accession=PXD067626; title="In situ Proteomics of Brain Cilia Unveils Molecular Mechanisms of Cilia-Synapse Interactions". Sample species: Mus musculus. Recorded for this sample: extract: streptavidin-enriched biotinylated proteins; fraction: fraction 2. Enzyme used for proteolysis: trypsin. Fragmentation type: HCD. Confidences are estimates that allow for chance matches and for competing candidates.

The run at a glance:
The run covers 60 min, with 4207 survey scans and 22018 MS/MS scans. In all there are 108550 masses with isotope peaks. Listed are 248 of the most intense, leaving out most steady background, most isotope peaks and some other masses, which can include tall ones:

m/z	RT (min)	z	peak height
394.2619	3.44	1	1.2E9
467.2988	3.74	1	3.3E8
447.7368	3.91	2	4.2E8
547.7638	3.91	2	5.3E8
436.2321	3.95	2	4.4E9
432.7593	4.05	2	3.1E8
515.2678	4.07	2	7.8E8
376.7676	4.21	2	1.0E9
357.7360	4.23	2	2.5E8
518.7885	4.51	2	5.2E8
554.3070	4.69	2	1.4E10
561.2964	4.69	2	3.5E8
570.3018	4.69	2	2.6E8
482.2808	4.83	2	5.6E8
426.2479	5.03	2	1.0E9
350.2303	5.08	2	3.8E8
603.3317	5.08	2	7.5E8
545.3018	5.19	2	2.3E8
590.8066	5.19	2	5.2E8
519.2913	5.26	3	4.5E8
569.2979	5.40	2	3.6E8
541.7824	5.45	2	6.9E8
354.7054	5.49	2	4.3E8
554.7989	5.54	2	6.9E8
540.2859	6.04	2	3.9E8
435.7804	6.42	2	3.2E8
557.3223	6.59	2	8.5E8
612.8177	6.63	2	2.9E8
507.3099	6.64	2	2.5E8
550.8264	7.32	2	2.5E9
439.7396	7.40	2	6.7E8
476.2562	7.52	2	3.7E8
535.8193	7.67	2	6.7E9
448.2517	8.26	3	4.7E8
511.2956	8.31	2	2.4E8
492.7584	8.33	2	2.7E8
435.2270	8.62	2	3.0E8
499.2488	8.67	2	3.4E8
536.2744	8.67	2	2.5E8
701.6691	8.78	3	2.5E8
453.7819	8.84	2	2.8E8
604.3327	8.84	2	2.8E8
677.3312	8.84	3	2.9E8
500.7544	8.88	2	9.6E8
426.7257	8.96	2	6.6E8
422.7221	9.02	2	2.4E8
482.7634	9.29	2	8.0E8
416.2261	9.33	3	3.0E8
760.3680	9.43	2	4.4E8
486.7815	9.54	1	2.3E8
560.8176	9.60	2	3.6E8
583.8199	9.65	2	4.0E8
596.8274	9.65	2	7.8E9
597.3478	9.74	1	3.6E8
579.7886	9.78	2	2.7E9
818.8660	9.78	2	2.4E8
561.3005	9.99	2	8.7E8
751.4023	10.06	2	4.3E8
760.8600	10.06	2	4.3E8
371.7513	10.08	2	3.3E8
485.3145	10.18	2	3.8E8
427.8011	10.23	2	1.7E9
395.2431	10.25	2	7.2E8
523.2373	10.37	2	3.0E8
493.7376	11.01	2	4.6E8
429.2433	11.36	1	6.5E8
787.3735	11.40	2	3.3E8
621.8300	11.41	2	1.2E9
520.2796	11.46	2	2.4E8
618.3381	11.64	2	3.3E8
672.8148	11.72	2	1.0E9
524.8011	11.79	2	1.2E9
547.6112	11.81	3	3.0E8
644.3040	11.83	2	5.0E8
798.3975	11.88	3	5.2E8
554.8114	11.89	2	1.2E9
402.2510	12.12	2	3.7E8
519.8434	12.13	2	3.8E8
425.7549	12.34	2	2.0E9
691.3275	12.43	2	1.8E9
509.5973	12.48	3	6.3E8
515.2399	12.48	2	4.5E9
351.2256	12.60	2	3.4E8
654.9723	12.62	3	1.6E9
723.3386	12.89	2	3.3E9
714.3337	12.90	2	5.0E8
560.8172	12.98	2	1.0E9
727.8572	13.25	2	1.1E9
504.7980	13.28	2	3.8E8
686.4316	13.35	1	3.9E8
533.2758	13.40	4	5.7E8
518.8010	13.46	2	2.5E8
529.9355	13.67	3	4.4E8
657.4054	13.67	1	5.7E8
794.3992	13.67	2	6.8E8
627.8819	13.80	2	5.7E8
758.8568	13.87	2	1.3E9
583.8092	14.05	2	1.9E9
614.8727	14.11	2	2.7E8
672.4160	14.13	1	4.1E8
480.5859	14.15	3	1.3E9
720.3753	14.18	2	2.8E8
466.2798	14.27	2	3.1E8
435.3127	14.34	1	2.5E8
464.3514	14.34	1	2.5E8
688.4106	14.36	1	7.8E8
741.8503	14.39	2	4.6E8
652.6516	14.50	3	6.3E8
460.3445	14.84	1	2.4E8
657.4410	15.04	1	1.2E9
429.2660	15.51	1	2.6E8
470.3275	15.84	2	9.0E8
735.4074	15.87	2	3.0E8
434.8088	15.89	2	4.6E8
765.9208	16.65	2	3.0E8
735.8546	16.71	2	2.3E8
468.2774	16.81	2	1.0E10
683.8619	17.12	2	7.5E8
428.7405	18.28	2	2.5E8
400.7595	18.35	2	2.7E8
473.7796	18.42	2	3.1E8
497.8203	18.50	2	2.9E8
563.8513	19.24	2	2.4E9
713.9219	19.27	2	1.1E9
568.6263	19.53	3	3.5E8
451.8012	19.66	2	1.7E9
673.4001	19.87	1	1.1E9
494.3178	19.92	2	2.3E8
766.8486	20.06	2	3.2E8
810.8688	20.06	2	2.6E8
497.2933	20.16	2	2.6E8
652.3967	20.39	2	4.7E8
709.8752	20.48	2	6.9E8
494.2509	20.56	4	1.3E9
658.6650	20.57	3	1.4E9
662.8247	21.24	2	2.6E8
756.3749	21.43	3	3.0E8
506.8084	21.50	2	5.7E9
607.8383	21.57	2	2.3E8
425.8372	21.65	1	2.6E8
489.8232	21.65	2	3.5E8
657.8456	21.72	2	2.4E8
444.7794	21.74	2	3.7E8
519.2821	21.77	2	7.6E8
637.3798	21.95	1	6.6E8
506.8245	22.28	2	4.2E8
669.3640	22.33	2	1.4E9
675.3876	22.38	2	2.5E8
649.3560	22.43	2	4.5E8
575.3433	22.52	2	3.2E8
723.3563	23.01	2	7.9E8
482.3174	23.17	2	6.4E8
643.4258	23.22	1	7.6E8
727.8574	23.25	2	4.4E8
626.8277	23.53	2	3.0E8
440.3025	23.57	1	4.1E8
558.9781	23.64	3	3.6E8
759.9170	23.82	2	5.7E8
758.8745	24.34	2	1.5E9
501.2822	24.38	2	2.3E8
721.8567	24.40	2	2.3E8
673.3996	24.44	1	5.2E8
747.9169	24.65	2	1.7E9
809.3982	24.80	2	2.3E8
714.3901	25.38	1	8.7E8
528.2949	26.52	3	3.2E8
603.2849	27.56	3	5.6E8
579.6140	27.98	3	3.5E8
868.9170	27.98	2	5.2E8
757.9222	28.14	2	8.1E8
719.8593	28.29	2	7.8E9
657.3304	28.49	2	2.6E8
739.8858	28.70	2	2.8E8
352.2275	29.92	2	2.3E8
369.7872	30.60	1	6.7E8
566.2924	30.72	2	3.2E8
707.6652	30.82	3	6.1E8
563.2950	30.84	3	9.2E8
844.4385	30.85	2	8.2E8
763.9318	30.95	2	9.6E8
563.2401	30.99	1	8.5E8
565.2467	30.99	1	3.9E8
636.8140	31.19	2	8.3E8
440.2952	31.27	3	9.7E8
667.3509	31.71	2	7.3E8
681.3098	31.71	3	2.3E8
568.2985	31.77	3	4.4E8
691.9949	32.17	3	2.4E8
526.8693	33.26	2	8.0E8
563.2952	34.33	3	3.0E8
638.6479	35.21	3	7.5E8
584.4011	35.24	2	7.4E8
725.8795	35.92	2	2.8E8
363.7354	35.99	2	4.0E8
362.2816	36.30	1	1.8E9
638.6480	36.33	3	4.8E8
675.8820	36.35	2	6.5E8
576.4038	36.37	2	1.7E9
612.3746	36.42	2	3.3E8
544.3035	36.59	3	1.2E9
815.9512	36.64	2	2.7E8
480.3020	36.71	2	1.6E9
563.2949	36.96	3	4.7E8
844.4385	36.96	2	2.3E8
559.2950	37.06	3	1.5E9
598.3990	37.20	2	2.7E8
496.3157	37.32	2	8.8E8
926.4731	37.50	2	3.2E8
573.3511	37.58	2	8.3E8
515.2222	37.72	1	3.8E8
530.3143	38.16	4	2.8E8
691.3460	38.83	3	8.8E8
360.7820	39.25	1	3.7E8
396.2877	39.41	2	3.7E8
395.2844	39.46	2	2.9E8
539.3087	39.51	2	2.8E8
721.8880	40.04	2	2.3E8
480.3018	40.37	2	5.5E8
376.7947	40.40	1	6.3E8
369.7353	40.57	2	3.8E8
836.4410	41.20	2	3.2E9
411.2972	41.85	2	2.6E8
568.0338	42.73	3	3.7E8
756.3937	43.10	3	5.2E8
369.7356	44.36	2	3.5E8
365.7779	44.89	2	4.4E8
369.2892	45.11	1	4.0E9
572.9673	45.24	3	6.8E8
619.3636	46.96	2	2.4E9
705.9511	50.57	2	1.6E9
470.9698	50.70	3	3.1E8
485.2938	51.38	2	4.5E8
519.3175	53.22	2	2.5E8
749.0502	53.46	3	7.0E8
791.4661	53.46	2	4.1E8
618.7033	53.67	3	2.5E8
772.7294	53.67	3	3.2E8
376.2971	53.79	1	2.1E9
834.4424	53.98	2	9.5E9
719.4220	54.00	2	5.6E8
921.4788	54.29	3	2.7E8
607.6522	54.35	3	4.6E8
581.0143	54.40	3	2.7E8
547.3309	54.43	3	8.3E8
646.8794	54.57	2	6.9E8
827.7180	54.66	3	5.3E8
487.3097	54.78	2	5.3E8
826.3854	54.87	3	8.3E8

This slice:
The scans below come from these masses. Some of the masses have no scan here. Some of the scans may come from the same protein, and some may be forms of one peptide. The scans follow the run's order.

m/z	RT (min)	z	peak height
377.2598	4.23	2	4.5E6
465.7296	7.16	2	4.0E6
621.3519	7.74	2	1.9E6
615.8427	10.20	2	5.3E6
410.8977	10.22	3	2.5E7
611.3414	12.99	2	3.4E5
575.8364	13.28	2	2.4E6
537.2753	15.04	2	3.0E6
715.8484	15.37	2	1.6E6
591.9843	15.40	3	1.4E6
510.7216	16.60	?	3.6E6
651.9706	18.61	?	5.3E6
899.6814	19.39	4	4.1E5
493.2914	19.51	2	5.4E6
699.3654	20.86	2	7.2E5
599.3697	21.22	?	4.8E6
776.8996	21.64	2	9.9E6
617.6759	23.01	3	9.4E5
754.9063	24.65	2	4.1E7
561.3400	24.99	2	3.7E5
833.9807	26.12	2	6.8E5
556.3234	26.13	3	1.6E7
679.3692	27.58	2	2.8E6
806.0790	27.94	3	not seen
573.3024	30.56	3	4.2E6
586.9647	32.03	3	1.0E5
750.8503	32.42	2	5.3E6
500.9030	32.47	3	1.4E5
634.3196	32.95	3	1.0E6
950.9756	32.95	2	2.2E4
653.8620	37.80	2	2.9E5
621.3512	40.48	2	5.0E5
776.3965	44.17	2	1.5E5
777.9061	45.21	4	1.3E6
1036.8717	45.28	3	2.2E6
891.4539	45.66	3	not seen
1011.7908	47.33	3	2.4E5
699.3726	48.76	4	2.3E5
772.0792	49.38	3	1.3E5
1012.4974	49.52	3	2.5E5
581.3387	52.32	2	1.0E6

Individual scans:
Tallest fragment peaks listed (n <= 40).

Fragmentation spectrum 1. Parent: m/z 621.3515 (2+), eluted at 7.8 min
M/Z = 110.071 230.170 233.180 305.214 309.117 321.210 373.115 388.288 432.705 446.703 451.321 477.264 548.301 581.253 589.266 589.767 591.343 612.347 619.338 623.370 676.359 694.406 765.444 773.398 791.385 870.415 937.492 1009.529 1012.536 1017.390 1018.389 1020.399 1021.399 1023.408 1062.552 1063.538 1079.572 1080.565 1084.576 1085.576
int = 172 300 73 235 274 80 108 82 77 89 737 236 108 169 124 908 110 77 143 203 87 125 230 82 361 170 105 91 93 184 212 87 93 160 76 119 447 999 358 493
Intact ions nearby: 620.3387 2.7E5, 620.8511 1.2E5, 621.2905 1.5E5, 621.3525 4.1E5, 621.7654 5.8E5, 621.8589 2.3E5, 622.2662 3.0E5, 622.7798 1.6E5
Explained peaks: y_1 +K[+304.2071] at 451.32, y_3 +GD at 623.37, y_4 +A at 694.41, y_5 +A at 765.44, b_2 +[+304.2071]-GD at 477.26, b_3 +A at 548.30, b_4 +A at 619.34, b_5 +G at 676.36, b_6 +D at 791.39, a_4 at 591.34, prec-H2O++ at 612.35, intact tag at 305.21
Suggested sequence: [+304.2071]-GDAAGDK[+304.2071] (almost certain, 99%)
Protein: Sickle tail protein (Skt, A2AQ25)

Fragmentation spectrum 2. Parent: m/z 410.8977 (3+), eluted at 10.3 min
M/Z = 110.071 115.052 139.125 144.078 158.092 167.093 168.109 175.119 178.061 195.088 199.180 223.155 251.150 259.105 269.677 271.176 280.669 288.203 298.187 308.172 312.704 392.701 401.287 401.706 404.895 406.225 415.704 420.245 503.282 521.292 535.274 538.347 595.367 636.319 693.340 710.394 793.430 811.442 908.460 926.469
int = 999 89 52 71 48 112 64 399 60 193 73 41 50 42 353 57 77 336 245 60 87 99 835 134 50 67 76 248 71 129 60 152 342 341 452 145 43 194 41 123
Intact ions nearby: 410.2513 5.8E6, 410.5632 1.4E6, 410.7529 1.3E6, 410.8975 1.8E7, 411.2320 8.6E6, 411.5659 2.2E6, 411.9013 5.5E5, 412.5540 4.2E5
Explained peaks: y_1 +R at 175.12, y_2 +I at 288.20, y_3 +L at 401.29, y_4 +H at 538.35, y_4++ at 269.68, y_5 +G at 595.37, y_5++ at 298.19, y_6 +D at 710.39, y_7 +T at 811.44, y_7++ at 406.23, b_1 +[+304.2071]-D at 420.25, b_2 +T at 521.29, b_3 +D at 636.32, b_4 +G at 693.34, b_5++ +H at 415.70, y_1-NH3 at 158.09, y_2-NH3 at 271.18, y_7-H2O at 793.43, b_2-H2O at 503.28, prec-H2O+++ at 404.90, int. GH-CO at 167.09, int. GH at 195.09, int. HL-CO at 223.16, int. HL at 251.15, int. GHL at 308.17, immonium H at 110.07
Suggested sequence: [+304.2071]-DTDGHLIR (almost certain, 99%)
Protein: Na(+)/H(+) exchange regulatory cofactor NHE-RF3 (Pdzk1, Q9JIL4)

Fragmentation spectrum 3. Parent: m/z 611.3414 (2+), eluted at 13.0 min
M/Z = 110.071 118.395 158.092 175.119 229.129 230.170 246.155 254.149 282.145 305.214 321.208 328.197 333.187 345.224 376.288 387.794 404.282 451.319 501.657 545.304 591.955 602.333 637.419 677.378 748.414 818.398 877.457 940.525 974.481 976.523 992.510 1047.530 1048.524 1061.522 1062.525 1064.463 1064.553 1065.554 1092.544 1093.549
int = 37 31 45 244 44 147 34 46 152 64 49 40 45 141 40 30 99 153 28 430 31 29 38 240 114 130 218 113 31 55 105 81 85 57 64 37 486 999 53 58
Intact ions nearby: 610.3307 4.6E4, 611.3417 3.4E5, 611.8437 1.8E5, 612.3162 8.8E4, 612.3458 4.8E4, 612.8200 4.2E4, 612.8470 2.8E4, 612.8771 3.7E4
Explained peaks: y_1 +R at 175.12, y_2 +A at 246.16, y_3 +V at 345.22, y_5 +AE at 545.30, y_8 +SAD at 818.40, b_1 +[+304.2071]-V at 404.28, b_4 +SAD at 677.38, b_5 +A at 748.41, b_6 +E at 877.46, b_7 +V at 976.52, y_1-NH3 at 158.09, y_2-NH3 at 229.13, y_3-NH3 at 328.20, a_1 at 376.29, prec-H2O++ at 602.33, intact tag at 305.21
Suggested sequence: [+304.2071]-VSADAEVAR (almost certain, 99%)
Protein: Microtubule-associated protein 2 (Map2, P20357)

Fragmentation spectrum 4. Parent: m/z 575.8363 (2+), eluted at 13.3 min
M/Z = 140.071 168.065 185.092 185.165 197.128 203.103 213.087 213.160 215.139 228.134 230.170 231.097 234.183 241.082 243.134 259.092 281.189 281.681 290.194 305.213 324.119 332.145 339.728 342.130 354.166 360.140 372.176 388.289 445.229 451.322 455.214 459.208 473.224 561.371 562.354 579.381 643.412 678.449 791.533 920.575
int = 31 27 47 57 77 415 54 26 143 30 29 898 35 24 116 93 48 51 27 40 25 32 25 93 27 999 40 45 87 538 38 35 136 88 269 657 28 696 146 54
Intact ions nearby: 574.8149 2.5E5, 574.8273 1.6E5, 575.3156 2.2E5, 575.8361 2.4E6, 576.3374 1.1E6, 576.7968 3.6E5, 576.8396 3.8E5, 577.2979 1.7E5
Explained peaks: y_1 +K[+304.2071] at 451.32, y_2 +Q at 579.38, y_3 +V at 678.45, y_4 +I at 791.53, y_5 +E at 920.58, b_2 +TE at 231.10, b_3 +E at 360.14, b_4 +I at 473.22, y_2-H2O at 561.37, y_2-NH3 at 562.35, b_2-H2O at 213.09, b_3-H2O at 342.13, b_4-H2O at 455.21, a_2 at 203.10, a_3 at 332.15, a_4 at 445.23, int. IV-CO at 185.17, int. IV at 213.16, int. EI-CO at 215.14, int. VQ at 228.13, int. EE-H2O at 241.08, int. EI at 243.13, int. EE at 259.09, int. EEI-H2O at 354.17, int. EEI at 372.18, intact tag at 305.21
Suggested sequence: TEEIVQK[+304.2071] (almost certain, 99%)
Protein: Peroxisomal carnitine O-octanoyltransferase (Crot, Q9DC50)

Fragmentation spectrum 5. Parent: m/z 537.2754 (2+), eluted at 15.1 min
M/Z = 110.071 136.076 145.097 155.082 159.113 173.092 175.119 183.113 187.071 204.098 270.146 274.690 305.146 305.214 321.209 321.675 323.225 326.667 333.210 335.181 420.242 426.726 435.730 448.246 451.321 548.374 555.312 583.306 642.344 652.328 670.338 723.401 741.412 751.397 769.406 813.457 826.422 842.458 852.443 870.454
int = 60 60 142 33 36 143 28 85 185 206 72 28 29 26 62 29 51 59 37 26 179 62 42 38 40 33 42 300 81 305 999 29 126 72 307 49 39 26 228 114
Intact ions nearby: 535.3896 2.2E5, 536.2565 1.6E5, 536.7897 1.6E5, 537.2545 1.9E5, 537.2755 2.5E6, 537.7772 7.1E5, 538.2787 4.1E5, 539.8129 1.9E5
Explained peaks: y_2 +AN at 204.10, y_3 +T at 305.15, b_1 +[+304.2071]-D at 420.24, b_2 +Y at 583.31, b_3 +S at 670.34, b_4 +V at 769.41, b_5 +T at 870.45, y_2-NH3 at 187.07, b_3-H2O at 652.33, b_4-H2O at 751.40, b_5-H2O at 852.44, a_2 at 555.31, a_3 at 642.34, a_4 at 741.41, a_5 at 842.46, int. TA-CO at 145.10, int. TA-H2O at 155.08, int. TA at 173.09, immonium Y at 136.08, intact tag at 305.21
Suggested sequence: [+304.2071]-DYSVTAN (highly likely, 95%)
Protein: L-lactate dehydrogenase B chain (Ldhb, P16125)

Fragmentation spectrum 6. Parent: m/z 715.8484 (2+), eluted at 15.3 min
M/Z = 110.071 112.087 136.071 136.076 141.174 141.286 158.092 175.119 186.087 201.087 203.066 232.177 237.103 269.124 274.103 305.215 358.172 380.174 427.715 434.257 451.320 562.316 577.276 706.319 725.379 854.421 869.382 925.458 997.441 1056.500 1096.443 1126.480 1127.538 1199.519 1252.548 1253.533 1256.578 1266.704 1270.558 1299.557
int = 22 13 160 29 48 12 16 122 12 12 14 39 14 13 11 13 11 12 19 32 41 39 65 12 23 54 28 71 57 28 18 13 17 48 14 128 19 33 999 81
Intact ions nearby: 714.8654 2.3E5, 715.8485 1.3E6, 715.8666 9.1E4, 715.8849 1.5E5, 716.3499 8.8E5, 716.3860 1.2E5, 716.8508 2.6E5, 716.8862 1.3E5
Explained peaks: y_1 +R at 175.12, y_5 at 577.28, y_6 +E at 706.32, y_7 +Y at 869.38, y_8 +Q at 997.44, b_1 +[+304.2071]-E at 434.26, b_2 +Q at 562.32, b_3 +Y at 725.38, b_4 +E at 854.42, b_5 +A at 925.46, b_6 +M at 1056.50, b_7 +A at 1127.54, b_8 +E at 1256.58, y_1-NH3 at 158.09, y_3-NH3 at 358.17, immonium R-NH3 at 112.09, immonium Y at 136.08, intact tag at 305.22
Suggested sequence: [+304.2071]-EQYEAMAER (almost certain, 99%)

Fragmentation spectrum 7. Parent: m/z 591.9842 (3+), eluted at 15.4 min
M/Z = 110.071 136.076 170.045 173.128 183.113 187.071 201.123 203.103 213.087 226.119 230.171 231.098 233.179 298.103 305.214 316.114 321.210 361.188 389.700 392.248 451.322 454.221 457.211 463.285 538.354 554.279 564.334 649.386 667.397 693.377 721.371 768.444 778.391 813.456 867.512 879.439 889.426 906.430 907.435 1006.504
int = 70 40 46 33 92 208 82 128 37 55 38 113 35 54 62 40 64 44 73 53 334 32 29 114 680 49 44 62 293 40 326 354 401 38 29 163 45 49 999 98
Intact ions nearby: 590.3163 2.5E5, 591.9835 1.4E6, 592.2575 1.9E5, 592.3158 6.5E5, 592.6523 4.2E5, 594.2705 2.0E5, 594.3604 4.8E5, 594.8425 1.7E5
Explained peaks: y_1 +K[+304.2071] at 451.32, y_2 +S at 538.35, y_3 +E at 667.40, y_4 +T at 768.44, y_5 +V at 867.51, b_1 +[+304.2071]-S at 392.25, b_2 +A at 463.29, b_4 +EE at 721.37, b_5 +G at 778.39, b_6 +E at 907.44, b_7 +V at 1006.50, y_3-H2O at 649.39, b_6-H2O at 889.43, a_3 at 564.33, a_4 at 693.38, a_6 at 879.44, int. VT-CO at 173.13, int. VT-H2O at 183.11, int. EG at 187.07, int. VT at 201.12, int. TE-CO at 203.10, int. TE-H2O at 213.09, int. TE at 231.10, int. EEG-H2O at 298.10, int. EEG at 316.11, intact tag at 305.21
Suggested sequence: [+304.2071]-SAEEGEVTESK[+304.2071] (almost certain, 99%)
Protein: 182 kDa tankyrase-1-binding protein (Tnks1bp1, P58871)

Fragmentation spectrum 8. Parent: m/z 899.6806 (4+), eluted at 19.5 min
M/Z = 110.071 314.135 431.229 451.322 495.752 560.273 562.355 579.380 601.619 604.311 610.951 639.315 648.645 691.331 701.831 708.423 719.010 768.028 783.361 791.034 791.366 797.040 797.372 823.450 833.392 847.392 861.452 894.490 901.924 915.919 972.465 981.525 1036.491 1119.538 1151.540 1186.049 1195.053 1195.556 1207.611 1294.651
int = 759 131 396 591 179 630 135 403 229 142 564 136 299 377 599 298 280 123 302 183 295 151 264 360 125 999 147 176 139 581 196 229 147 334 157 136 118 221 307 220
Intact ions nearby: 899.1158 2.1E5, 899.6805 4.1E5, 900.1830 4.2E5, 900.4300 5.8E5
Explained peaks: y_1 +K[+304.2071] at 451.32, y_2 +Q at 579.38, y_3 +E at 708.42, y_4 +D at 823.45, y_5 +A at 894.49, y_6 +S at 981.53, y_8 +PE at 1207.61, y_8++ at 604.31, y_9 +S at 1294.65, b_7 at 861.45, b_7++ at 431.23, b_8++ +E at 495.75, b_9 +E at 1119.54, b_9++ at 560.27, b_12++ +PGE at 701.83, b_13++ +Y at 783.36, b_14++ +Q at 847.39, b_15++ +H at 915.92, b_15+++ at 610.95, b_16++ +I at 972.47, b_16+++ at 648.65, b_17++ +Q at 1036.49, b_17+++ at 691.33, b_19++ +TE at 1151.54, b_19+++ at 768.03, b_20++ +S at 1195.05, b_20+++ at 797.04, y_2-NH3 at 562.36, y_9-NH3++ at 639.32, b_20-H2O++ at 1186.05, int. ESP at 314.14, immonium H at 110.07, b_20+++ 13C at 797.37, b_20++ 13C at 1195.56
Suggested sequence: [+304.2071]-RGGGGGDEEPGEYQHIQTESPESADEQK[+304.2071] (almost certain, 99%)
Protein: A-kinase anchor protein 12 (Akap12, Q9WTQ5)

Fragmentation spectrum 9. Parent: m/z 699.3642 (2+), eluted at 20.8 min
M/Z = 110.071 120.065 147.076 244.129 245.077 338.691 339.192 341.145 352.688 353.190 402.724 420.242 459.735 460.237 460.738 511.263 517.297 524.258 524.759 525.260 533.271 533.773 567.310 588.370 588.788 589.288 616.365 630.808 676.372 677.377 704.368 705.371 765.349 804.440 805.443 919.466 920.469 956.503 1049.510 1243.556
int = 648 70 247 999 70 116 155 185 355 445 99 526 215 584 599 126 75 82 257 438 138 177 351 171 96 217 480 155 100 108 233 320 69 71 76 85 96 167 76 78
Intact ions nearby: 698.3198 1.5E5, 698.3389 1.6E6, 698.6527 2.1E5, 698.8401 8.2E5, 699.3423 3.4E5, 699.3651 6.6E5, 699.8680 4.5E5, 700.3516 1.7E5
Explained peaks: y_1 +Q at 147.08, y_2 +P at 244.13, b_1 +[+304.2071]-D at 420.24, b_2 +P at 517.30, b_3 +V at 616.37, b_6 +PQD at 956.50, y_7-NH3 at 765.35, a_3 at 588.37, int. PQD at 341.15
Suggested sequence: [+304.2071]-DPVPQDPTPQ (almost certain, 99%)
Protein: TBC1 domain family member 10A (Tbc1d10a, P58802)

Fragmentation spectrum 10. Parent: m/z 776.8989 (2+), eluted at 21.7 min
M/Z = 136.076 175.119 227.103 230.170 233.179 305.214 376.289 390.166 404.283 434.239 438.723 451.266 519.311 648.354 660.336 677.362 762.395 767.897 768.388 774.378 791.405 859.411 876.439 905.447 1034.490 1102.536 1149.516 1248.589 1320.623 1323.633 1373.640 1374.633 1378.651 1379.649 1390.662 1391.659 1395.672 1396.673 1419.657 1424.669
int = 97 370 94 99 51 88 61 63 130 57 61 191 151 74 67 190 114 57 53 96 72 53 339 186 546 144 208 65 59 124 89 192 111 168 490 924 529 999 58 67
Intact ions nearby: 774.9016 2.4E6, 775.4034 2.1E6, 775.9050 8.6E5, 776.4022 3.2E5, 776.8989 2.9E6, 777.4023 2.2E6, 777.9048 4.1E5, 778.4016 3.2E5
Explained peaks: y_1 +R at 175.12, y_3 +YL at 451.27, y_5 +PE at 677.36, y_6 +N at 791.41, y_7 +N at 905.45, y_8 +E at 1034.49, y_9 +D at 1149.52, b_1 +[+304.2071]-V at 404.28, b_2 +D at 519.31, b_3 +E at 648.35, b_4 +N at 762.40, b_5 +N at 876.44, b_7 +PE at 1102.54, y_3-NH3 at 434.24, y_5-NH3 at 660.34, y_6-NH3 at 774.38, b_5-NH3 at 859.41, a_1 at 376.29, prec-H2O++ at 767.90, prec-NH3++ at 768.39, int. PE at 227.10, int. PEY at 390.17, immonium Y at 136.08, intact tag at 305.21
Suggested sequence: [+304.2071]-VDENNPEYLR (almost certain, 99%)
Protein: Alpha-adducin (Add1, Q9QYC0)

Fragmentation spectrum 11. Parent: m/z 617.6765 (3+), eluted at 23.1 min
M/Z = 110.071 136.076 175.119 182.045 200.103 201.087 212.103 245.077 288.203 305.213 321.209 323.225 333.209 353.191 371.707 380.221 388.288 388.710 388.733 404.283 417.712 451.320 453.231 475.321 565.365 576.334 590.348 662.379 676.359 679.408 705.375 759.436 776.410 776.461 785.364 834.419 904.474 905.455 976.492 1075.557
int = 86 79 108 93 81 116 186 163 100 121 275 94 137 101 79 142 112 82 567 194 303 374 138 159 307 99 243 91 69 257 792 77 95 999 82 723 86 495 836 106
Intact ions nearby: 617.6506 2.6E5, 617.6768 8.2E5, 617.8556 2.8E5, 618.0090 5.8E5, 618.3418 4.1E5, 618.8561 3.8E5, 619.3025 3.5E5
Explained peaks: y_1 +K[+304.2071] at 451.32, y_2 +N at 565.37, y_3 +N at 679.41, y_4 +P at 776.46, y_4++ at 388.73, b_1 +[+304.2071]-V at 404.28, b_2 +A at 475.32, b_3 +D at 590.35, b_4 +D at 705.38, b_5 +E at 834.42, b_6 +A at 905.46, b_7 +A at 976.49, b_8 +V at 1075.56, y_3-NH3 at 662.38, y_4-NH3 at 759.44, y_4-NH3++ at 380.22, int. EA at 201.09, int. PN at 212.10, int. DE at 245.08, intact tag at 305.21
Suggested sequence: [+304.2071]-VADDEAAVPNNK[+304.2071] (almost certain, 99%)
Protein: L-lactate dehydrogenase B chain (Ldhb, P16125)

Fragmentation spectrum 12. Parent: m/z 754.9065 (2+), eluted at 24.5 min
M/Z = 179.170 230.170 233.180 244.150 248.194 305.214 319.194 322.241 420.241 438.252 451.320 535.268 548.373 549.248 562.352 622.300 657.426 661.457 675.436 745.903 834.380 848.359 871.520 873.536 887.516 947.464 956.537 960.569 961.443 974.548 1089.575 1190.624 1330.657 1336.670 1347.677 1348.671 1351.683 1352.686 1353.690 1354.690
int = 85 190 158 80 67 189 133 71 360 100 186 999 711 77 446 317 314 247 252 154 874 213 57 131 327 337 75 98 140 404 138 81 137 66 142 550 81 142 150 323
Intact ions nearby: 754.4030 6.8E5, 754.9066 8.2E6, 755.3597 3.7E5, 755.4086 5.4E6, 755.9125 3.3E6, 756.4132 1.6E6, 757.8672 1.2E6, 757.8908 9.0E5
Explained peaks: no assignments
Suggested sequence: unassigned

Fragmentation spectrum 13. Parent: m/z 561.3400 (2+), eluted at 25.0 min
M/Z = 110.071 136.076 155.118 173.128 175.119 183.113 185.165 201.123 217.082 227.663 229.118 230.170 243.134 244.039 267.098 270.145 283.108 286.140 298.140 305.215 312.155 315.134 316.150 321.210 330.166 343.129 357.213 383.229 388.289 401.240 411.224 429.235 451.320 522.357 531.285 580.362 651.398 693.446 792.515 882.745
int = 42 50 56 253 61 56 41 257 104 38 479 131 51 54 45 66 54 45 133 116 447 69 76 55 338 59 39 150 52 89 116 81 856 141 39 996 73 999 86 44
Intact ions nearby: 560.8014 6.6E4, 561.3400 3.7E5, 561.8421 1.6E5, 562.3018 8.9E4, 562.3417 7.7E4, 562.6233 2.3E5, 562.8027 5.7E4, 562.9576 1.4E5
Explained peaks: y_1 +K[+304.2071] at 451.32, y_2 +E at 580.36, y_3 +L at 693.45, y_4 +V at 792.52, b_2 +LD at 229.12, b_3 +T at 330.17, b_4 +V at 429.24, b_3-H2O at 312.16, b_4-H2O at 411.22, a_2 at 201.12, a_4 at 401.24, int. DT at 217.08, int. LE at 243.13, int. DTV-H2O at 298.14, int. DTV at 316.15, intact tag at 305.22
Suggested sequence: LDTVLEK[+304.2071] (almost certain, 98%)
Protein: Microtubule-associated protein 2 (Map2, P20357)

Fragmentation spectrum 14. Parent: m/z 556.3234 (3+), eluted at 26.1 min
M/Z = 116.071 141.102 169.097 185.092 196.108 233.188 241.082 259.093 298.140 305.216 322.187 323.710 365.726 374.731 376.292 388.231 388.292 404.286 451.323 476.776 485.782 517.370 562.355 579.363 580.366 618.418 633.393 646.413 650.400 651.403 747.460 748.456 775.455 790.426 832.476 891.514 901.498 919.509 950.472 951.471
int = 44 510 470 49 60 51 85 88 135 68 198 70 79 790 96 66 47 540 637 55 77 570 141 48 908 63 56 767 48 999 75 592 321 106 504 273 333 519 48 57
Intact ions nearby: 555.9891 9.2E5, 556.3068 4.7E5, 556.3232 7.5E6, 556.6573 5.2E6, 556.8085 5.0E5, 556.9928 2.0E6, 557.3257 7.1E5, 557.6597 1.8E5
Explained peaks: y_1 +K[+304.2071] at 451.32, y_2 +E at 580.37, y_3 +A at 651.40, y_4 +P at 748.46, y_4++ at 374.73, b_1 +[+304.2071]-V at 404.29, b_2 +I at 517.37, b_3 +E at 646.41, b_4 +E at 775.46, b_5 +G at 832.48, b_6 +S at 919.51, y_2-H2O at 562.36, y_3-H2O at 633.39, y_4-H2O++ at 365.73, b_6-H2O at 901.50, a_1 at 376.29, a_3 at 618.42, a_4 at 747.46, a_6 at 891.51, int. PA-CO at 141.10, int. PA at 169.10, int. SP at 185.09, int. EE-H2O at 241.08, int. EE at 259.09, int. PAE at 298.14, intact tag at 305.22
Suggested sequence: [+304.2071]-VIEEGSPAEK[+304.2071] (almost certain, 99%)
Protein: Na(+)/H(+) exchange regulatory cofactor NHE-RF3 (Pdzk1, Q9JIL4)

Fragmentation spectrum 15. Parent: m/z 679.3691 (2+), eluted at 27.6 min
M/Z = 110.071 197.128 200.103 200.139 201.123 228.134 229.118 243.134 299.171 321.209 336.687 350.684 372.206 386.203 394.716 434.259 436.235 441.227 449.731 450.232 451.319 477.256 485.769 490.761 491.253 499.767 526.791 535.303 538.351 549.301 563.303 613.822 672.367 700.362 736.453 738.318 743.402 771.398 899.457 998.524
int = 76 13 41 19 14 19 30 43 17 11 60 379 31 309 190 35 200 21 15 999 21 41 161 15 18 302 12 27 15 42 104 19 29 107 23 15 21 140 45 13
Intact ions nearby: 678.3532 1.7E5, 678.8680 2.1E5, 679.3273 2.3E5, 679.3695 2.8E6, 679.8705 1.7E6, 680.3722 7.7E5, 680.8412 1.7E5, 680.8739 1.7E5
Explained peaks: b_1 +[+304.2071]-E at 434.26, b_2 +E at 563.30, b_3 +H at 700.36, b_4 +A at 771.40, b_4++ at 386.20, b_5 +Q at 899.46, b_5++ at 450.23, b_6 +V at 998.52, b_6++ at 499.77, b_7++ +V at 549.30, b_8++ +E at 613.82, y_2-H2O at 243.13, b_5-H2O++ at 441.23, b_6-H2O++ at 490.76, b_6-NH3++ at 491.25, a_2 at 535.30, a_3 at 672.37, a_4 at 743.40, int. AQ at 200.10, int. QV-CO at 200.14, int. VE-CO at 201.12, int. QV at 228.13, int. VE at 229.12, int. AQV at 299.17, int. HAQV at 436.24, immonium H at 110.07
Suggested sequence: [+304.2071]-EEHAQVVEL (almost certain, 99%)
Protein: Na(+)/H(+) exchange regulatory cofactor NHE-RF3 (Pdzk1, Q9JIL4)

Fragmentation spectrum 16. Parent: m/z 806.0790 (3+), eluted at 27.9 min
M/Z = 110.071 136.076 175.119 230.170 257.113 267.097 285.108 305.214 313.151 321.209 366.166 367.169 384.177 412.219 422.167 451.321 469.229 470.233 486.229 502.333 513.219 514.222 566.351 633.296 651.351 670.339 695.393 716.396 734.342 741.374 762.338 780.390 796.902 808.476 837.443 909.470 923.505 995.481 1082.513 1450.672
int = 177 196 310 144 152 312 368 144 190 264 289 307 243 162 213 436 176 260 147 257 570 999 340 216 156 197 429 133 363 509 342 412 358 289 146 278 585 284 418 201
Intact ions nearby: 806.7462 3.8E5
Explained peaks: y_1 +K[+304.2071] at 451.32, y_2 +D at 566.35, y_3 +E at 695.39, y_4 +L at 808.48, y_5 +D at 923.51, b_3 +[+304.2071]-M[+15.9949]QA at 651.35, b_4 +E at 780.39, b_6 +SQ at 995.48, b_7 +S at 1082.51, b_4-CH4SO at 716.40, int. QSP at 313.15, int. PTNV at 412.22, intact tag at 305.21
Suggested sequence: [+304.2071]-M[+15.9949]QAESQSPTNVDLEDK[+304.2071] (almost certain, 99%)
Protein: 182 kDa tankyrase-1-binding protein (Tnks1bp1, P58871)

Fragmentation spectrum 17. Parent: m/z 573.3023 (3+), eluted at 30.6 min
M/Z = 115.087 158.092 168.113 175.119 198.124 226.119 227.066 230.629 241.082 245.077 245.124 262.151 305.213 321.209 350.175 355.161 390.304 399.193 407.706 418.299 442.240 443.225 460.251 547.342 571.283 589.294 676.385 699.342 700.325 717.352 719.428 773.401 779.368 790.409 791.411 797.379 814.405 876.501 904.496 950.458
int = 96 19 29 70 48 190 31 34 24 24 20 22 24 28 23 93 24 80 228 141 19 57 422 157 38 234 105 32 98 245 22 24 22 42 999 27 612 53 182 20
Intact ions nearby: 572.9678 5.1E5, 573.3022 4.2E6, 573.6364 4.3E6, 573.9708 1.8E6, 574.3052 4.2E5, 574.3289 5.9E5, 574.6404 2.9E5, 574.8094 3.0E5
Explained peaks: y_1 +R at 175.12, y_2 +S at 262.15, y_4 +PT at 460.25, y_4++ at 230.63, y_5 +E at 589.29, y_6 +Q at 717.35, y_7 +P at 814.41, y_7++ at 407.71, b_1 +[+304.2071]-L at 418.30, b_2 +E at 547.34, b_3 +E at 676.39, b_4 +D at 791.41, b_5 +L at 904.50, y_1-NH3 at 158.09, y_2-NH3 at 245.12, y_4-H2O at 442.24, y_4-NH3 at 443.23, y_5-H2O at 571.28, y_6-H2O at 699.34, y_6-NH3 at 700.33, y_6-H2O++ at 350.18, y_7-NH3 at 797.38, y_7-NH3++ at 399.19, b_4-H2O at 773.40, a_1 at 390.30, a_5 at 876.50, int. PQ-CO at 198.12, int. PQ at 226.12, int. ED-H2O at 227.07, int. ED at 245.08, int. PQE at 355.16, intact tag at 305.21
Suggested sequence: [+304.2071]-LEEDLPQEPTSR (almost certain, 99%)
Protein: Alpha-adducin (Add1, Q9QYC0)

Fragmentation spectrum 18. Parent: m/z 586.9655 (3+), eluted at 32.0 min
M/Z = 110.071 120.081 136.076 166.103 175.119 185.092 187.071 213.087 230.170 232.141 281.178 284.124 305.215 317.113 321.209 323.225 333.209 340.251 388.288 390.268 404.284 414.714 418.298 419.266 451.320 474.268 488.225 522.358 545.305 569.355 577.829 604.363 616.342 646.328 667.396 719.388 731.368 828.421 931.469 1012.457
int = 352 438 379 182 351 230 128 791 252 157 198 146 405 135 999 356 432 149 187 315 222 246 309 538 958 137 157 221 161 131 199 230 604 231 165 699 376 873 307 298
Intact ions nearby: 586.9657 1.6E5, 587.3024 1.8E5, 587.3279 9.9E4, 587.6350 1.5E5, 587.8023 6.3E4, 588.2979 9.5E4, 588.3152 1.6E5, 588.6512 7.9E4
Explained peaks: y_1 +R at 175.12, y_2 +G at 232.14, y_4 +IE at 474.27, y_5 +A at 545.31, y_6 +A at 616.34, y_7 +D at 731.37, y_8 +P at 828.42, y_8++ at 414.71, b_1 +[+304.2071]-L at 418.30, b_3 +GE at 604.36, b_4 +D at 719.39, b_6 +PD at 931.47, int. PDA at 284.12, intact tag at 305.22
Suggested sequence: [+304.2071]-LGEDPDPDAAIEGR (almost certain, 99%)
Protein: Prothrombin (F2, P00735, Bos taurus), a common contaminant

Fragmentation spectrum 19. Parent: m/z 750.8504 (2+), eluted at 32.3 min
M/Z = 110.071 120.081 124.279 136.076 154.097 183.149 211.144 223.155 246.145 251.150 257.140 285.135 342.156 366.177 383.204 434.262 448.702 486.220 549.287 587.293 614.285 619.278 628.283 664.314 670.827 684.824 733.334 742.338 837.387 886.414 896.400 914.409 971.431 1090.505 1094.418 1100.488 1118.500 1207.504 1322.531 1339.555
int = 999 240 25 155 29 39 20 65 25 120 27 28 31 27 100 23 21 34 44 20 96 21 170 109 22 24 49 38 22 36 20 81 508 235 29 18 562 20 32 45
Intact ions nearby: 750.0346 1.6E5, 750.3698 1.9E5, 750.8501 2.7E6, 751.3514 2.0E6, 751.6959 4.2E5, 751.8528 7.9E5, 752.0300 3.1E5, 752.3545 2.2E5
Explained peaks: y_2 +LN at 246.15, y_3 +H at 383.20, y_5 +GF at 587.29, y_7 +SY at 837.39, b_1 +[+304.2071]-E at 434.26, b_2 +D at 549.29, b_3 +D at 664.31, b_5 +SY at 914.41, b_6 +G at 971.43, b_7 +F at 1118.50, b_8++ +H at 628.28, b_9++ +L at 684.82, y_3-NH3 at 366.18, b_4-H2O at 733.33, b_5-H2O at 896.40, b_7-H2O at 1100.49, b_8-H2O++ at 619.28, a_5 at 886.41, a_7 at 1090.51, prec-NH3++ at 742.34, int. HL-CO at 223.16, int. HL at 251.15, int. FH-CO at 257.14, int. FH at 285.14, int. GFH at 342.16, immonium H at 110.07, immonium F at 120.08, immonium Y at 136.08
Suggested sequence: [+304.2071]-EDDSYGFHLN (almost certain, 99%)
Protein: Na(+)/H(+) exchange regulatory cofactor NHE-RF3 (Pdzk1, Q9JIL4)

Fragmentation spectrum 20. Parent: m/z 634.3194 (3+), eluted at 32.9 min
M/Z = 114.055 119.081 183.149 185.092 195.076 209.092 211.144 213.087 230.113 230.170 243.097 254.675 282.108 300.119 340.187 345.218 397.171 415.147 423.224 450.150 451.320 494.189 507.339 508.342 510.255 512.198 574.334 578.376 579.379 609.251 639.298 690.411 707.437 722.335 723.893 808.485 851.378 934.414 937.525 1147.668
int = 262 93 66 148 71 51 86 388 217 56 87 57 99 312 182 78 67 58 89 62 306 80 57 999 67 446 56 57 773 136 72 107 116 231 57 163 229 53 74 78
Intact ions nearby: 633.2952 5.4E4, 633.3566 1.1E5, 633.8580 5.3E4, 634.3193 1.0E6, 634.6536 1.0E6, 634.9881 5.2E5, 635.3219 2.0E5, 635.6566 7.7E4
Explained peaks: y_1 +K[+304.2071] at 451.32, y_2 +G at 508.34, y_2++ at 254.68, y_3 +A at 579.38, y_4 +Q at 707.44, y_5 +T at 808.49, y_6 +E at 937.53, y_8 +PL at 1147.67, y_8++ at 574.33, y_11++ +PSD at 723.89, b_1 +[+42.0106]-A at 114.06, b_2 +E at 243.10, y_4-NH3 at 690.41, int. PL-CO at 183.15, int. PS at 185.09, int. PL at 211.14, int. PD at 213.09, int. TQ at 230.11, int. DPS-H2O at 282.11, int. DPS at 300.12, int. PLE at 340.19, int. PDPS at 397.17, int. DPSD at 415.15, int. PSDPL at 510.26, int. PDPSD at 512.20, int. PDPSDP at 609.25, int. PSDPLE at 639.30
Suggested sequence: [+42.0106]-AEPDPSDPLETQAGK[+304.2071] (almost certain, 99%)
Protein: NAD-dependent protein deacetylase sirtuin-2 (Sirt2, Q8VDQ8)

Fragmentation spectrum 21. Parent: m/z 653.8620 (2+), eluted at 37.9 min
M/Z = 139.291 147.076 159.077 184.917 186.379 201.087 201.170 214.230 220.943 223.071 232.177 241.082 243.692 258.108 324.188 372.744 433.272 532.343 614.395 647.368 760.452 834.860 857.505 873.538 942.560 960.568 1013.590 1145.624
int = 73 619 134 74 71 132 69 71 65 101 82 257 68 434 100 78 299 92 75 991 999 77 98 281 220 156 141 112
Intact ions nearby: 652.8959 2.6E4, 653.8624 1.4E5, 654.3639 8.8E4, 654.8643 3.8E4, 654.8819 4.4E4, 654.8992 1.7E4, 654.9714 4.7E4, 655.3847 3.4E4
Explained peaks: y_1 +Q at 147.08, b_1 +[+304.2071]-Q at 433.27, b_2 +V at 532.34, b_3 +D at 647.37, b_4 +L at 760.45, b_5 +L at 873.54, b_6 +S at 960.57, y_2-H2O at 258.11, b_6-H2O at 942.56, b_7-H2O at 1013.59, int. SA at 159.08, int. AE at 201.09
Suggested sequence: [+304.2071]-QVDLLSAEQ (almost certain, 99%)

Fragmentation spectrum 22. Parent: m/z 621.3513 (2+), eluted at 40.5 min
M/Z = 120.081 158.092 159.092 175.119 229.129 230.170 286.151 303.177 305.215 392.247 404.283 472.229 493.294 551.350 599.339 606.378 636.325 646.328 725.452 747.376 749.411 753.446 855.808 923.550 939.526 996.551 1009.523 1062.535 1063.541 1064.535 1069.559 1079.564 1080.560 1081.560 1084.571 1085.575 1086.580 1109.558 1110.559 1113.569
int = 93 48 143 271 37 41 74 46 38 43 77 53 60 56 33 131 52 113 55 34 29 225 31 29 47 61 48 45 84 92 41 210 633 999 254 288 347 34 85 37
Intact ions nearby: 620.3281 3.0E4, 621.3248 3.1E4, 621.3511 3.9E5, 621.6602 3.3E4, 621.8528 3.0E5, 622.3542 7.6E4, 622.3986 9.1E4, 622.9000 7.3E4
Explained peaks: y_1 +R at 175.12, y_3 +GA at 303.18, y_5 +FW at 636.33, y_6 +L at 749.41, b_1 +[+304.2071]-S at 392.25, b_2 +T at 493.29, b_3 +L at 606.38, b_4 +F at 753.45, b_5 +W at 939.53, b_6 +G at 996.55, y_1-NH3 at 158.09, y_2-NH3 at 229.13, y_3-NH3 at 286.15, y_4-NH3 at 472.23, a_4 at 725.45, immonium F at 120.08, immonium W at 159.09, intact tag at 305.22
Suggested sequence: [+304.2071]-STLFWGAR (almost certain, 99%)
Protein: Gasdermin-A2 (Gsdma2, Q32M21) (or a close relative)

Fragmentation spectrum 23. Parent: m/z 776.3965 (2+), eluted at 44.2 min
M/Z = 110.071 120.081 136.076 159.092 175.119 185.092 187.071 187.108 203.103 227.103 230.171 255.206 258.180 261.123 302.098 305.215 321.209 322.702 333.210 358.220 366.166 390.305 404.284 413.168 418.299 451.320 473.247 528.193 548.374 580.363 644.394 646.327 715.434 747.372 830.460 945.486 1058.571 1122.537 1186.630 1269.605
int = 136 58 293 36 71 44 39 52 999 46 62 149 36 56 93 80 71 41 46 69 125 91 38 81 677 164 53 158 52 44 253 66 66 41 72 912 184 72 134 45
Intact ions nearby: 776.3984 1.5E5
Explained peaks: y_2 +PS at 203.10, y_3 +Y at 366.17, b_1 +[+304.2071]-L at 418.30, b_3 +PE at 644.39, b_4 +A at 715.43, b_5 +D at 830.46, b_6 +D at 945.49, b_7 +I at 1058.57, b_8 +Q at 1186.63, y_2-H2O at 185.09, a_1 at 390.31, int. AD at 187.07, int. PE at 227.10, int. YP at 261.12, int. ADD at 302.10, int. PEAD at 413.17, int. PEADD at 528.19, immonium Y at 136.08, intact tag at 305.22
Suggested sequence: [+304.2071]-LPEADDIQYPS (almost certain, 99%)
Protein: Prolyl endopeptidase (Prep, Q9QUR6)

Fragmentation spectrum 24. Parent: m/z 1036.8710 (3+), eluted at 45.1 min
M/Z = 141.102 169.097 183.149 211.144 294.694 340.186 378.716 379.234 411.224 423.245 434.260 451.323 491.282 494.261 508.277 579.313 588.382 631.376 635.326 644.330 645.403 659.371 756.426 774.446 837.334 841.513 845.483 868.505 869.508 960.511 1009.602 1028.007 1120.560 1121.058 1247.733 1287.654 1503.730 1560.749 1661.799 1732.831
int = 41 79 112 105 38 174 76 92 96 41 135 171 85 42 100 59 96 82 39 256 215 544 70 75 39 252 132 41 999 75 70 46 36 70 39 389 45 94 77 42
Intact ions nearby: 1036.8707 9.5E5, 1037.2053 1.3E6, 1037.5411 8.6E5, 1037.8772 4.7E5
Explained peaks: y_1 +K[+304.2071] at 451.32, y_2 +H at 588.38, y_2++ at 294.69, y_3 +G at 645.40, y_4 +E at 774.45, y_5 +A at 845.48, y_5++ at 423.25, y_6 +D at 960.51, y_9 +PTE at 1287.65, y_9++ at 644.33, y_11 +SE at 1503.73, y_12 +G at 1560.75, y_13 +T at 1661.80, y_14 +A at 1732.83, y_19++ at 1120.56, b_1 +[+304.2071]-E at 434.26, b_2 +G at 491.28, b_4 +PA at 659.37, b_5 +P at 756.43, b_6 +I at 869.51, b_10 at 1247.73, y_9-H2O++ at 635.33, y_17-NH3++ at 1028.01, a_4 at 631.38, a_6 at 841.51, int. PA-CO at 141.10, int. PA at 169.10, int. PI-CO at 183.15, int. PI at 211.14, int. PLE at 340.19, int. PAPI at 379.23, int. APLE at 411.22, int. PAPLE at 508.28, int. PAPLEA at 579.31, y_19++ 13C at 1121.06
Suggested sequence: [+304.2071]-EGPAPIPAPLEATGSEPTEDAEGHK[+304.2071] (almost certain, 99%)
Protein: Na(+)/H(+) exchange regulatory cofactor NHE-RF3 (Pdzk1, Q9JIL4)

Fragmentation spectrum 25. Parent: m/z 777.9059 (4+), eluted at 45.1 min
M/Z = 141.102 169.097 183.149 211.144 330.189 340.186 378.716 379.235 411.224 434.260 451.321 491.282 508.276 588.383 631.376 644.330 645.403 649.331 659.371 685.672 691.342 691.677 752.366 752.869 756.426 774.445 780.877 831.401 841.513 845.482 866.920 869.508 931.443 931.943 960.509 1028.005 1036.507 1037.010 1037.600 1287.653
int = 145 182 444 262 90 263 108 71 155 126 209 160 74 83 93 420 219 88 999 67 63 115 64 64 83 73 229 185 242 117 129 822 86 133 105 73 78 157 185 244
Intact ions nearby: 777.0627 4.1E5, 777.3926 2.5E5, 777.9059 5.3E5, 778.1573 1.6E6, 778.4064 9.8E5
The same neutral mass as scan 24, in a different charge state and at about the same time. Shared peaks include that scan's y_1, y_2, y_3, y_4, y_5, y_6, y_9 and y_9++.
Explained peaks: y_1 +K[+304.2071] at 451.32, y_2 +H at 588.38, y_3 +G at 645.40, y_4 +E at 774.45, y_5 +A at 845.48, y_6 +D at 960.51, y_9 +PTE at 1287.65, y_9++ at 644.33, y_11++ +SE at 752.37, y_12++ +G at 780.88, y_13++ +T at 831.40, y_14++ +A at 866.92, y_15++ +E at 931.44, y_17++ +PL at 1036.51, y_17+++ at 691.34, b_1 +[+304.2071]-E at 434.26, b_2 +G at 491.28, b_4 +PA at 659.37, b_5 +P at 756.43, b_6 +I at 869.51, b_8 +PA at 1037.60, y_4-H2O++ at 378.72, y_17-NH3++ at 1028.01, a_4 at 631.38, a_6 at 841.51, int. PA-CO at 141.10, int. PA at 169.10, int. PI-CO at 183.15, int. PI at 211.14, int. PLE at 340.19, int. PAPI at 379.24, int. APLE at 411.22, int. PAPLE at 508.28, y_17+++ 13C at 691.68, y_11++ 13C at 752.87, y_15++ 13C at 931.94, y_17++ 13C at 1037.01
Suggested sequence: [+304.2071]-EGPAPIPAPLEATGSEPTEDAEGHK[+304.2071] (almost certain, 99%)
Protein: Na(+)/H(+) exchange regulatory cofactor NHE-RF3 (Pdzk1, Q9JIL4)

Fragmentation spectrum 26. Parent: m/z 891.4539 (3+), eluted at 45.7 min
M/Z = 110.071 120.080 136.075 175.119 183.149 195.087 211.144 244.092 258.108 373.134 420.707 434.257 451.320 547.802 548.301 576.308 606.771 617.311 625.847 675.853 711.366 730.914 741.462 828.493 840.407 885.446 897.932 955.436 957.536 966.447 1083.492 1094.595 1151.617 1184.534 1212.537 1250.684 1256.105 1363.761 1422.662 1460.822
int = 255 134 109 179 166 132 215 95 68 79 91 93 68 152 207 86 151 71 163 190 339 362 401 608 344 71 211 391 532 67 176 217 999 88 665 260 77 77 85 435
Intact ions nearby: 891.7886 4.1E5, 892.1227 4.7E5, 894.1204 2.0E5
Explained peaks: y_1 +R at 175.12, y_7 at 741.46, y_8 +S at 828.49, y_9 +E at 957.54, y_10 +H at 1094.60, y_10++ at 547.80, y_11 +G at 1151.62, y_11++ at 576.31, y_12 +V at 1250.68, y_12++ at 625.85, y_13 +L at 1363.76, y_14 +P at 1460.82, y_14++ at 730.91, b_1 +[+304.2071]-E at 434.26, b_2 +N at 548.30, b_3 +Y at 711.37, b_4 +E at 840.41, b_5 +D at 955.44, b_6 +Q at 1083.49, b_7 +E at 1212.54, b_9 +PL at 1422.66, b_14++ at 966.45, a_7 at 1184.53, prec-H2O+++ at 885.45, int. PL-CO at 183.15, int. GH at 195.09, int. PL at 211.14, int. DQ at 244.09, int. QE at 258.11, int. EDQ at 373.13, immonium H at 110.07, immonium Y at 136.08
Suggested sequence: [+304.2071]-ENYEDQEPLVGHESPITLAAR (almost certain, 99%)
Protein: 182 kDa tankyrase-1-binding protein (Tnks1bp1, P58871)

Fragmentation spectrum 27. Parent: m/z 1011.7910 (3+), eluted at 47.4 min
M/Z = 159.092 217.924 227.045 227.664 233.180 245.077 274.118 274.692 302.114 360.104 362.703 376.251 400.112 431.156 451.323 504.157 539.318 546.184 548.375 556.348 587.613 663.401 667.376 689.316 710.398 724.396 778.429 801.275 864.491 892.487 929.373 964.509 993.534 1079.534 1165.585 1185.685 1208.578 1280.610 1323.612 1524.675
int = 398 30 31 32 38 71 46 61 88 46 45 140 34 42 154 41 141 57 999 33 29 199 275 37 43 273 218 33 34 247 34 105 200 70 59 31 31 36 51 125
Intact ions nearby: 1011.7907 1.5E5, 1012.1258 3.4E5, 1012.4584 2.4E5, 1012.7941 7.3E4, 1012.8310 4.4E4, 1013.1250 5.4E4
Explained peaks: y_1 +K[+304.2071] at 451.32, y_2 +P at 548.38, y_2++ at 274.69, y_3 +D at 663.40, y_4 +D at 778.43, y_5 +W at 964.51, y_6 +D at 1079.53, y_7 +E at 1208.58, y_8 +D at 1323.61, b_1 +[+304.2071]-A at 376.25, b_2 +Y at 539.32, b_3 +Q at 667.38, b_4 +G at 724.40, b_6 +PA at 892.49, b_7 +T at 993.53, b_9 +GD at 1165.59, b_10 +D at 1280.61, b_12 +DE at 1524.68, a_6 at 864.49, int. DE at 245.08, int. WD-CO at 274.12, int. WD at 302.11, int. DDE at 360.10, int. DEW at 431.16, int. DDEW at 546.18, immonium W at 159.09
Suggested sequence: [+304.2071]-AYQGPATGDDDEWDEDWDDPK[+304.2071] (almost certain, 99%)
Protein: Sorting nexin-9 (Snx9, Q91VH2)

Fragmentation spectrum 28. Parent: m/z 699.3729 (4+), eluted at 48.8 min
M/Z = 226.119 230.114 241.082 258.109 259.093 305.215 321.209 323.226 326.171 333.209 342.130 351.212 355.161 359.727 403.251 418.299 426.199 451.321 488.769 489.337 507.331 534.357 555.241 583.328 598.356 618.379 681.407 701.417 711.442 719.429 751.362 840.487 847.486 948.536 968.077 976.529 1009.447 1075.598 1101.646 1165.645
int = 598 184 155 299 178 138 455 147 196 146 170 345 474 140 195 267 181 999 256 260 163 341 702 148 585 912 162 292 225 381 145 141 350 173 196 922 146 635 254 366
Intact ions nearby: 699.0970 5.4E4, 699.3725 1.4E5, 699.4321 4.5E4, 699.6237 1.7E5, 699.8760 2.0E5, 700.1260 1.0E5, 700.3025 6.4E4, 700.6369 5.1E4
Explained peaks: y_1 +K[+304.2071] at 451.32, y_2 +M[+15.9949] at 598.36, y_3 +L at 711.44, y_4 +E at 840.49, y_7 +PVE at 1165.65, y_7++ at 583.33, b_1 +[+304.2071]-L at 418.30, b_2 +A at 489.34, b_3 +E at 618.38, b_4 +T at 719.43, b_5 +Q at 847.49, b_6 +E at 976.53, b_7 +V at 1075.60, y_2-CH4SO at 534.36, y_7-CH4SO at 1101.65, b_4-H2O at 701.42, a_6 at 948.54, int. PQ at 226.12, int. TQ at 230.11, int. EE-H2O at 241.08, int. QE at 258.11, int. EE at 259.09, int. EVP at 326.17, int. PQE at 355.16, int. PQEA at 426.20, int. PQEAE at 555.24, intact tag at 305.22
Suggested sequence: [+304.2071]-LAETQEVPQEAEPVEELM[+15.9949]K[+304.2071] (almost certain, 99%)
Protein: A-kinase anchor protein 12 (Akap12, Q9WTQ5)

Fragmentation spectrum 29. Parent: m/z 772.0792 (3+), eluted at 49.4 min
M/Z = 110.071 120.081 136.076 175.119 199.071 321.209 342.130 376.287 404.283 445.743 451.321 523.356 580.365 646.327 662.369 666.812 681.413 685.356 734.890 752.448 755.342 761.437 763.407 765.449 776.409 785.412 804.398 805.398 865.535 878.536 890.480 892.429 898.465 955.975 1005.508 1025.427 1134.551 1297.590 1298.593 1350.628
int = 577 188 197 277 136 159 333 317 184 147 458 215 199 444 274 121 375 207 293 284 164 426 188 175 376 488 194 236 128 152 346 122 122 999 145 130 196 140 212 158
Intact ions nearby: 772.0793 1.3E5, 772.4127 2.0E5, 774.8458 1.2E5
Explained peaks: y_1 +K[+304.2071] at 451.32, y_2 +E at 580.37, y_3 +T at 681.41, y_4 +A at 752.45, y_5 +L at 865.54, y_14++ at 955.98, b_1 +[+304.2071]-V at 404.28, b_3 +EE at 662.37, b_4 +V at 761.44, b_5 +E at 890.48, b_7 +ED at 1134.55, b_9 +SE at 1350.63, a_1 at 376.29
Suggested sequence: [+304.2071]-VEEVEEDSEVLATEK[+304.2071] (almost certain, 98%)
Protein: A-kinase anchor protein 12 (Akap12, Q9WTQ5)

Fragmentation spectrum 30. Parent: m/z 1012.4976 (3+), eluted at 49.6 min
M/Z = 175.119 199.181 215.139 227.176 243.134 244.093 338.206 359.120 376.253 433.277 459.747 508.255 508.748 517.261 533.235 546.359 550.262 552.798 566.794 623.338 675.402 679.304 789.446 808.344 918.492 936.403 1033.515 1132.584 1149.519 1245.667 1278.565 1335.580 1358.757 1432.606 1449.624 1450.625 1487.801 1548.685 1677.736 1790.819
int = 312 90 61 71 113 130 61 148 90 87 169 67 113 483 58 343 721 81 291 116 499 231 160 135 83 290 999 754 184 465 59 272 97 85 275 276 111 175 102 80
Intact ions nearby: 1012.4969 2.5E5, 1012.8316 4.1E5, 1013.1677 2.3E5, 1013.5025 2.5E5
Explained peaks: y_1 +R at 175.12, y_4 +PYD at 550.26, y_5 +E at 679.30, y_6 +E at 808.34, y_7 +Q at 936.40, y_9 +NV at 1149.52, y_10 +E at 1278.57, y_11 +G at 1335.58, y_12 +N at 1449.62, y_13 +V at 1548.69, y_14 +E at 1677.74, y_15 +I at 1790.82, b_1 +[+304.2071]-A at 376.25, b_2 +G at 433.28, b_3 +L at 546.36, b_4 +E at 675.40, b_5 +N at 789.45, b_6 +E at 918.49, b_7 +D at 1033.52, b_8 +V at 1132.58, b_9 +I at 1245.67, b_10 +I at 1358.76, b_11 +E at 1487.80, y_4-NH3 at 533.24, y_12-NH3 at 1432.61, int. II-CO at 199.18, int. LE-CO at 215.14, int. II at 227.18, int. LE at 243.13, int. EN at 244.09, int. NED at 359.12, y_12 13C at 1450.63
Suggested sequence: [+304.2071]-AGLENEDVIIEVNGENVQEEPYDR (almost certain, 99%)
Protein: Na(+)/H(+) exchange regulatory cofactor NHE-RF3 (Pdzk1, Q9JIL4)

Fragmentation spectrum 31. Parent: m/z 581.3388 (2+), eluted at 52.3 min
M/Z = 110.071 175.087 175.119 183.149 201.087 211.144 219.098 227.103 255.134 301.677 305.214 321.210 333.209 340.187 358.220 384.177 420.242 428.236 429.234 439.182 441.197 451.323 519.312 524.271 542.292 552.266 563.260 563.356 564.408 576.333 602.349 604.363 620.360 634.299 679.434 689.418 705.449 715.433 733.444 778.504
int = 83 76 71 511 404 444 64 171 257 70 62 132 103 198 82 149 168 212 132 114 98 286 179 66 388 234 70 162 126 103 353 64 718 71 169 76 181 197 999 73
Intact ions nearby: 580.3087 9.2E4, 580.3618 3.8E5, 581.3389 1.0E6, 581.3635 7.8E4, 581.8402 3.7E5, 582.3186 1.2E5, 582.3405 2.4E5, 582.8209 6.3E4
Explained peaks: y_2 +EA at 219.10, y_4 +PL at 429.23, b_1 +[+304.2071]-D at 420.24, b_2 +V at 519.31, b_3 +T at 620.36, b_4 +L at 733.44, y_2-H2O at 201.09, b_3-H2O at 602.35, b_4-H2O at 715.43, a_4 at 705.45, int. PLE at 340.19, intact tag at 305.21
Suggested sequence: [+304.2071]-DVTLPLEA (almost certain, 98%)
Protein: Microtubule-associated protein 4 (Map4, P27546)

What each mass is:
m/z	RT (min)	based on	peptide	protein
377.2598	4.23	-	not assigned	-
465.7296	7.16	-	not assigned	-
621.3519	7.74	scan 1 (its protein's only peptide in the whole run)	[+304.2071]-GDAAGDK[+304.2071]	Skt (rests on one peptide)
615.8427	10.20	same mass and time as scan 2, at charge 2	[+304.2071]-DTDGHLIR	Pdzk1
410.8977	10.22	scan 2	[+304.2071]-DTDGHLIR	Pdzk1
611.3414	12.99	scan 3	[+304.2071]-VSADAEVAR	Map2
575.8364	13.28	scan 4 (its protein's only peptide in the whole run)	TEEIVQK[+304.2071]	Crot (rests on one peptide)
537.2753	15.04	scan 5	[+304.2071]-DYSVTAN	Ldhb
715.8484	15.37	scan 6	[+304.2071]-EQYEAMAER	-
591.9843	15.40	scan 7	[+304.2071]-SAEEGEVTESK[+304.2071]	Tnks1bp1
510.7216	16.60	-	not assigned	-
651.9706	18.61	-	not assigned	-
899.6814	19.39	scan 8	[+304.2071]-RGGGGGDEEPGEYQHIQTESPESADEQK[+304.2071]	Akap12
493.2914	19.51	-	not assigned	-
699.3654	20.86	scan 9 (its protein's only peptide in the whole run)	[+304.2071]-DPVPQDPTPQ	Tbc1d10a (rests on one peptide)
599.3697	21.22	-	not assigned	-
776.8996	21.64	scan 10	[+304.2071]-VDENNPEYLR	Add1
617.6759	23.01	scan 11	[+304.2071]-VADDEAAVPNNK[+304.2071]	Ldhb
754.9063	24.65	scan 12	not assigned	-
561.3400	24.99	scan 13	LDTVLEK[+304.2071]	Map2
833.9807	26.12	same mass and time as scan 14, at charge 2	[+304.2071]-VIEEGSPAEK[+304.2071]	Pdzk1
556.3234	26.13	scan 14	[+304.2071]-VIEEGSPAEK[+304.2071]	Pdzk1
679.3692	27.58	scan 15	[+304.2071]-EEHAQVVEL	Pdzk1
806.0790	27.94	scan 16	[+304.2071]-M[+15.9949]QAESQSPTNVDLEDK[+304.2071]	Tnks1bp1
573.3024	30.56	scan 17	[+304.2071]-LEEDLPQEPTSR	Add1
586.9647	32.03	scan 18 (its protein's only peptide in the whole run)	[+304.2071]-LGEDPDPDAAIEGR	F2 of Bos taurus, a contaminant (rests on one peptide)
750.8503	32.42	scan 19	[+304.2071]-EDDSYGFHLN	Pdzk1
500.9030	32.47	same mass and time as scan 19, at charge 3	[+304.2071]-EDDSYGFHLN	Pdzk1
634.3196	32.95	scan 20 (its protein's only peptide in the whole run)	[+42.0106]-AEPDPSDPLETQAGK[+304.2071]	Sirt2 (rests on one peptide)
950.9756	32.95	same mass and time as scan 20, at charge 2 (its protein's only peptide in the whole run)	[+42.0106]-AEPDPSDPLETQAGK[+304.2071]	Sirt2 (rests on one peptide)
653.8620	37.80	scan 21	[+304.2071]-QVDLLSAEQ	-
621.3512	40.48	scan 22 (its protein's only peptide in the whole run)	[+304.2071]-STLFWGAR	Gsdma2 (or a close relative) (rests on one peptide)
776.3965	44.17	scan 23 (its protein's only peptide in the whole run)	[+304.2071]-LPEADDIQYPS	Prep (rests on one peptide)
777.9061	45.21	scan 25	[+304.2071]-EGPAPIPAPLEATGSEPTEDAEGHK[+304.2071]	Pdzk1
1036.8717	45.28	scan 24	[+304.2071]-EGPAPIPAPLEATGSEPTEDAEGHK[+304.2071]	Pdzk1
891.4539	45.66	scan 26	[+304.2071]-ENYEDQEPLVGHESPITLAAR	Tnks1bp1
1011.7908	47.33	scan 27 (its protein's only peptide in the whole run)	[+304.2071]-AYQGPATGDDDEWDEDWDDPK[+304.2071]	Snx9 (rests on one peptide)
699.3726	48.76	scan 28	[+304.2071]-LAETQEVPQEAEPVEELM[+15.9949]K[+304.2071]	Akap12
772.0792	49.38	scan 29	[+304.2071]-VEEVEEDSEVLATEK[+304.2071]	Akap12
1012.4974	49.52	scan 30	[+304.2071]-AGLENEDVIIEVNGENVQEEPYDR	Pdzk1
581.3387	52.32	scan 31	[+304.2071]-DVTLPLEA	Map4

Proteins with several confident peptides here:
- Scans 2, 14, 15, 19, 24, 25 and 30: 6 peptides of Na(+)/H(+) exchange regulatory cofactor NHE-RF3 (Pdzk1, Q9JIL4). These scans cover residues 29-46, 66-74, 351-375, 384-393 and 415-438 of its 519 residues.
- Scans 3 and 13: 2 peptides of Microtubule-associated protein 2 (Map2, P20357). These scans cover residues 824-832 and 962-968 of its 1828 residues.
- Scans 5 and 11: 2 peptides of L-lactate dehydrogenase B chain (Ldhb, P16125). These scans cover residues 12-23 and 83-89 of its 334 residues.
- Scans 7, 16 and 26: 3 peptides of 182 kDa tankyrase-1-binding protein (Tnks1bp1, P58871). These scans cover residues 589-609, 1057-1072 and 1657-1667 of its 1720 residues.
- Scans 8, 28 and 29: 3 peptides of A-kinase anchor protein 12 (Akap12, Q9WTQ5). These scans cover residues 431-449, 521-548 and 1052-1066 of its 1684 residues.
- Scans 10 and 17: 2 peptides of Alpha-adducin (Add1, Q9QYC0). These scans cover residues 28-37 and 618-629 of its 735 residues.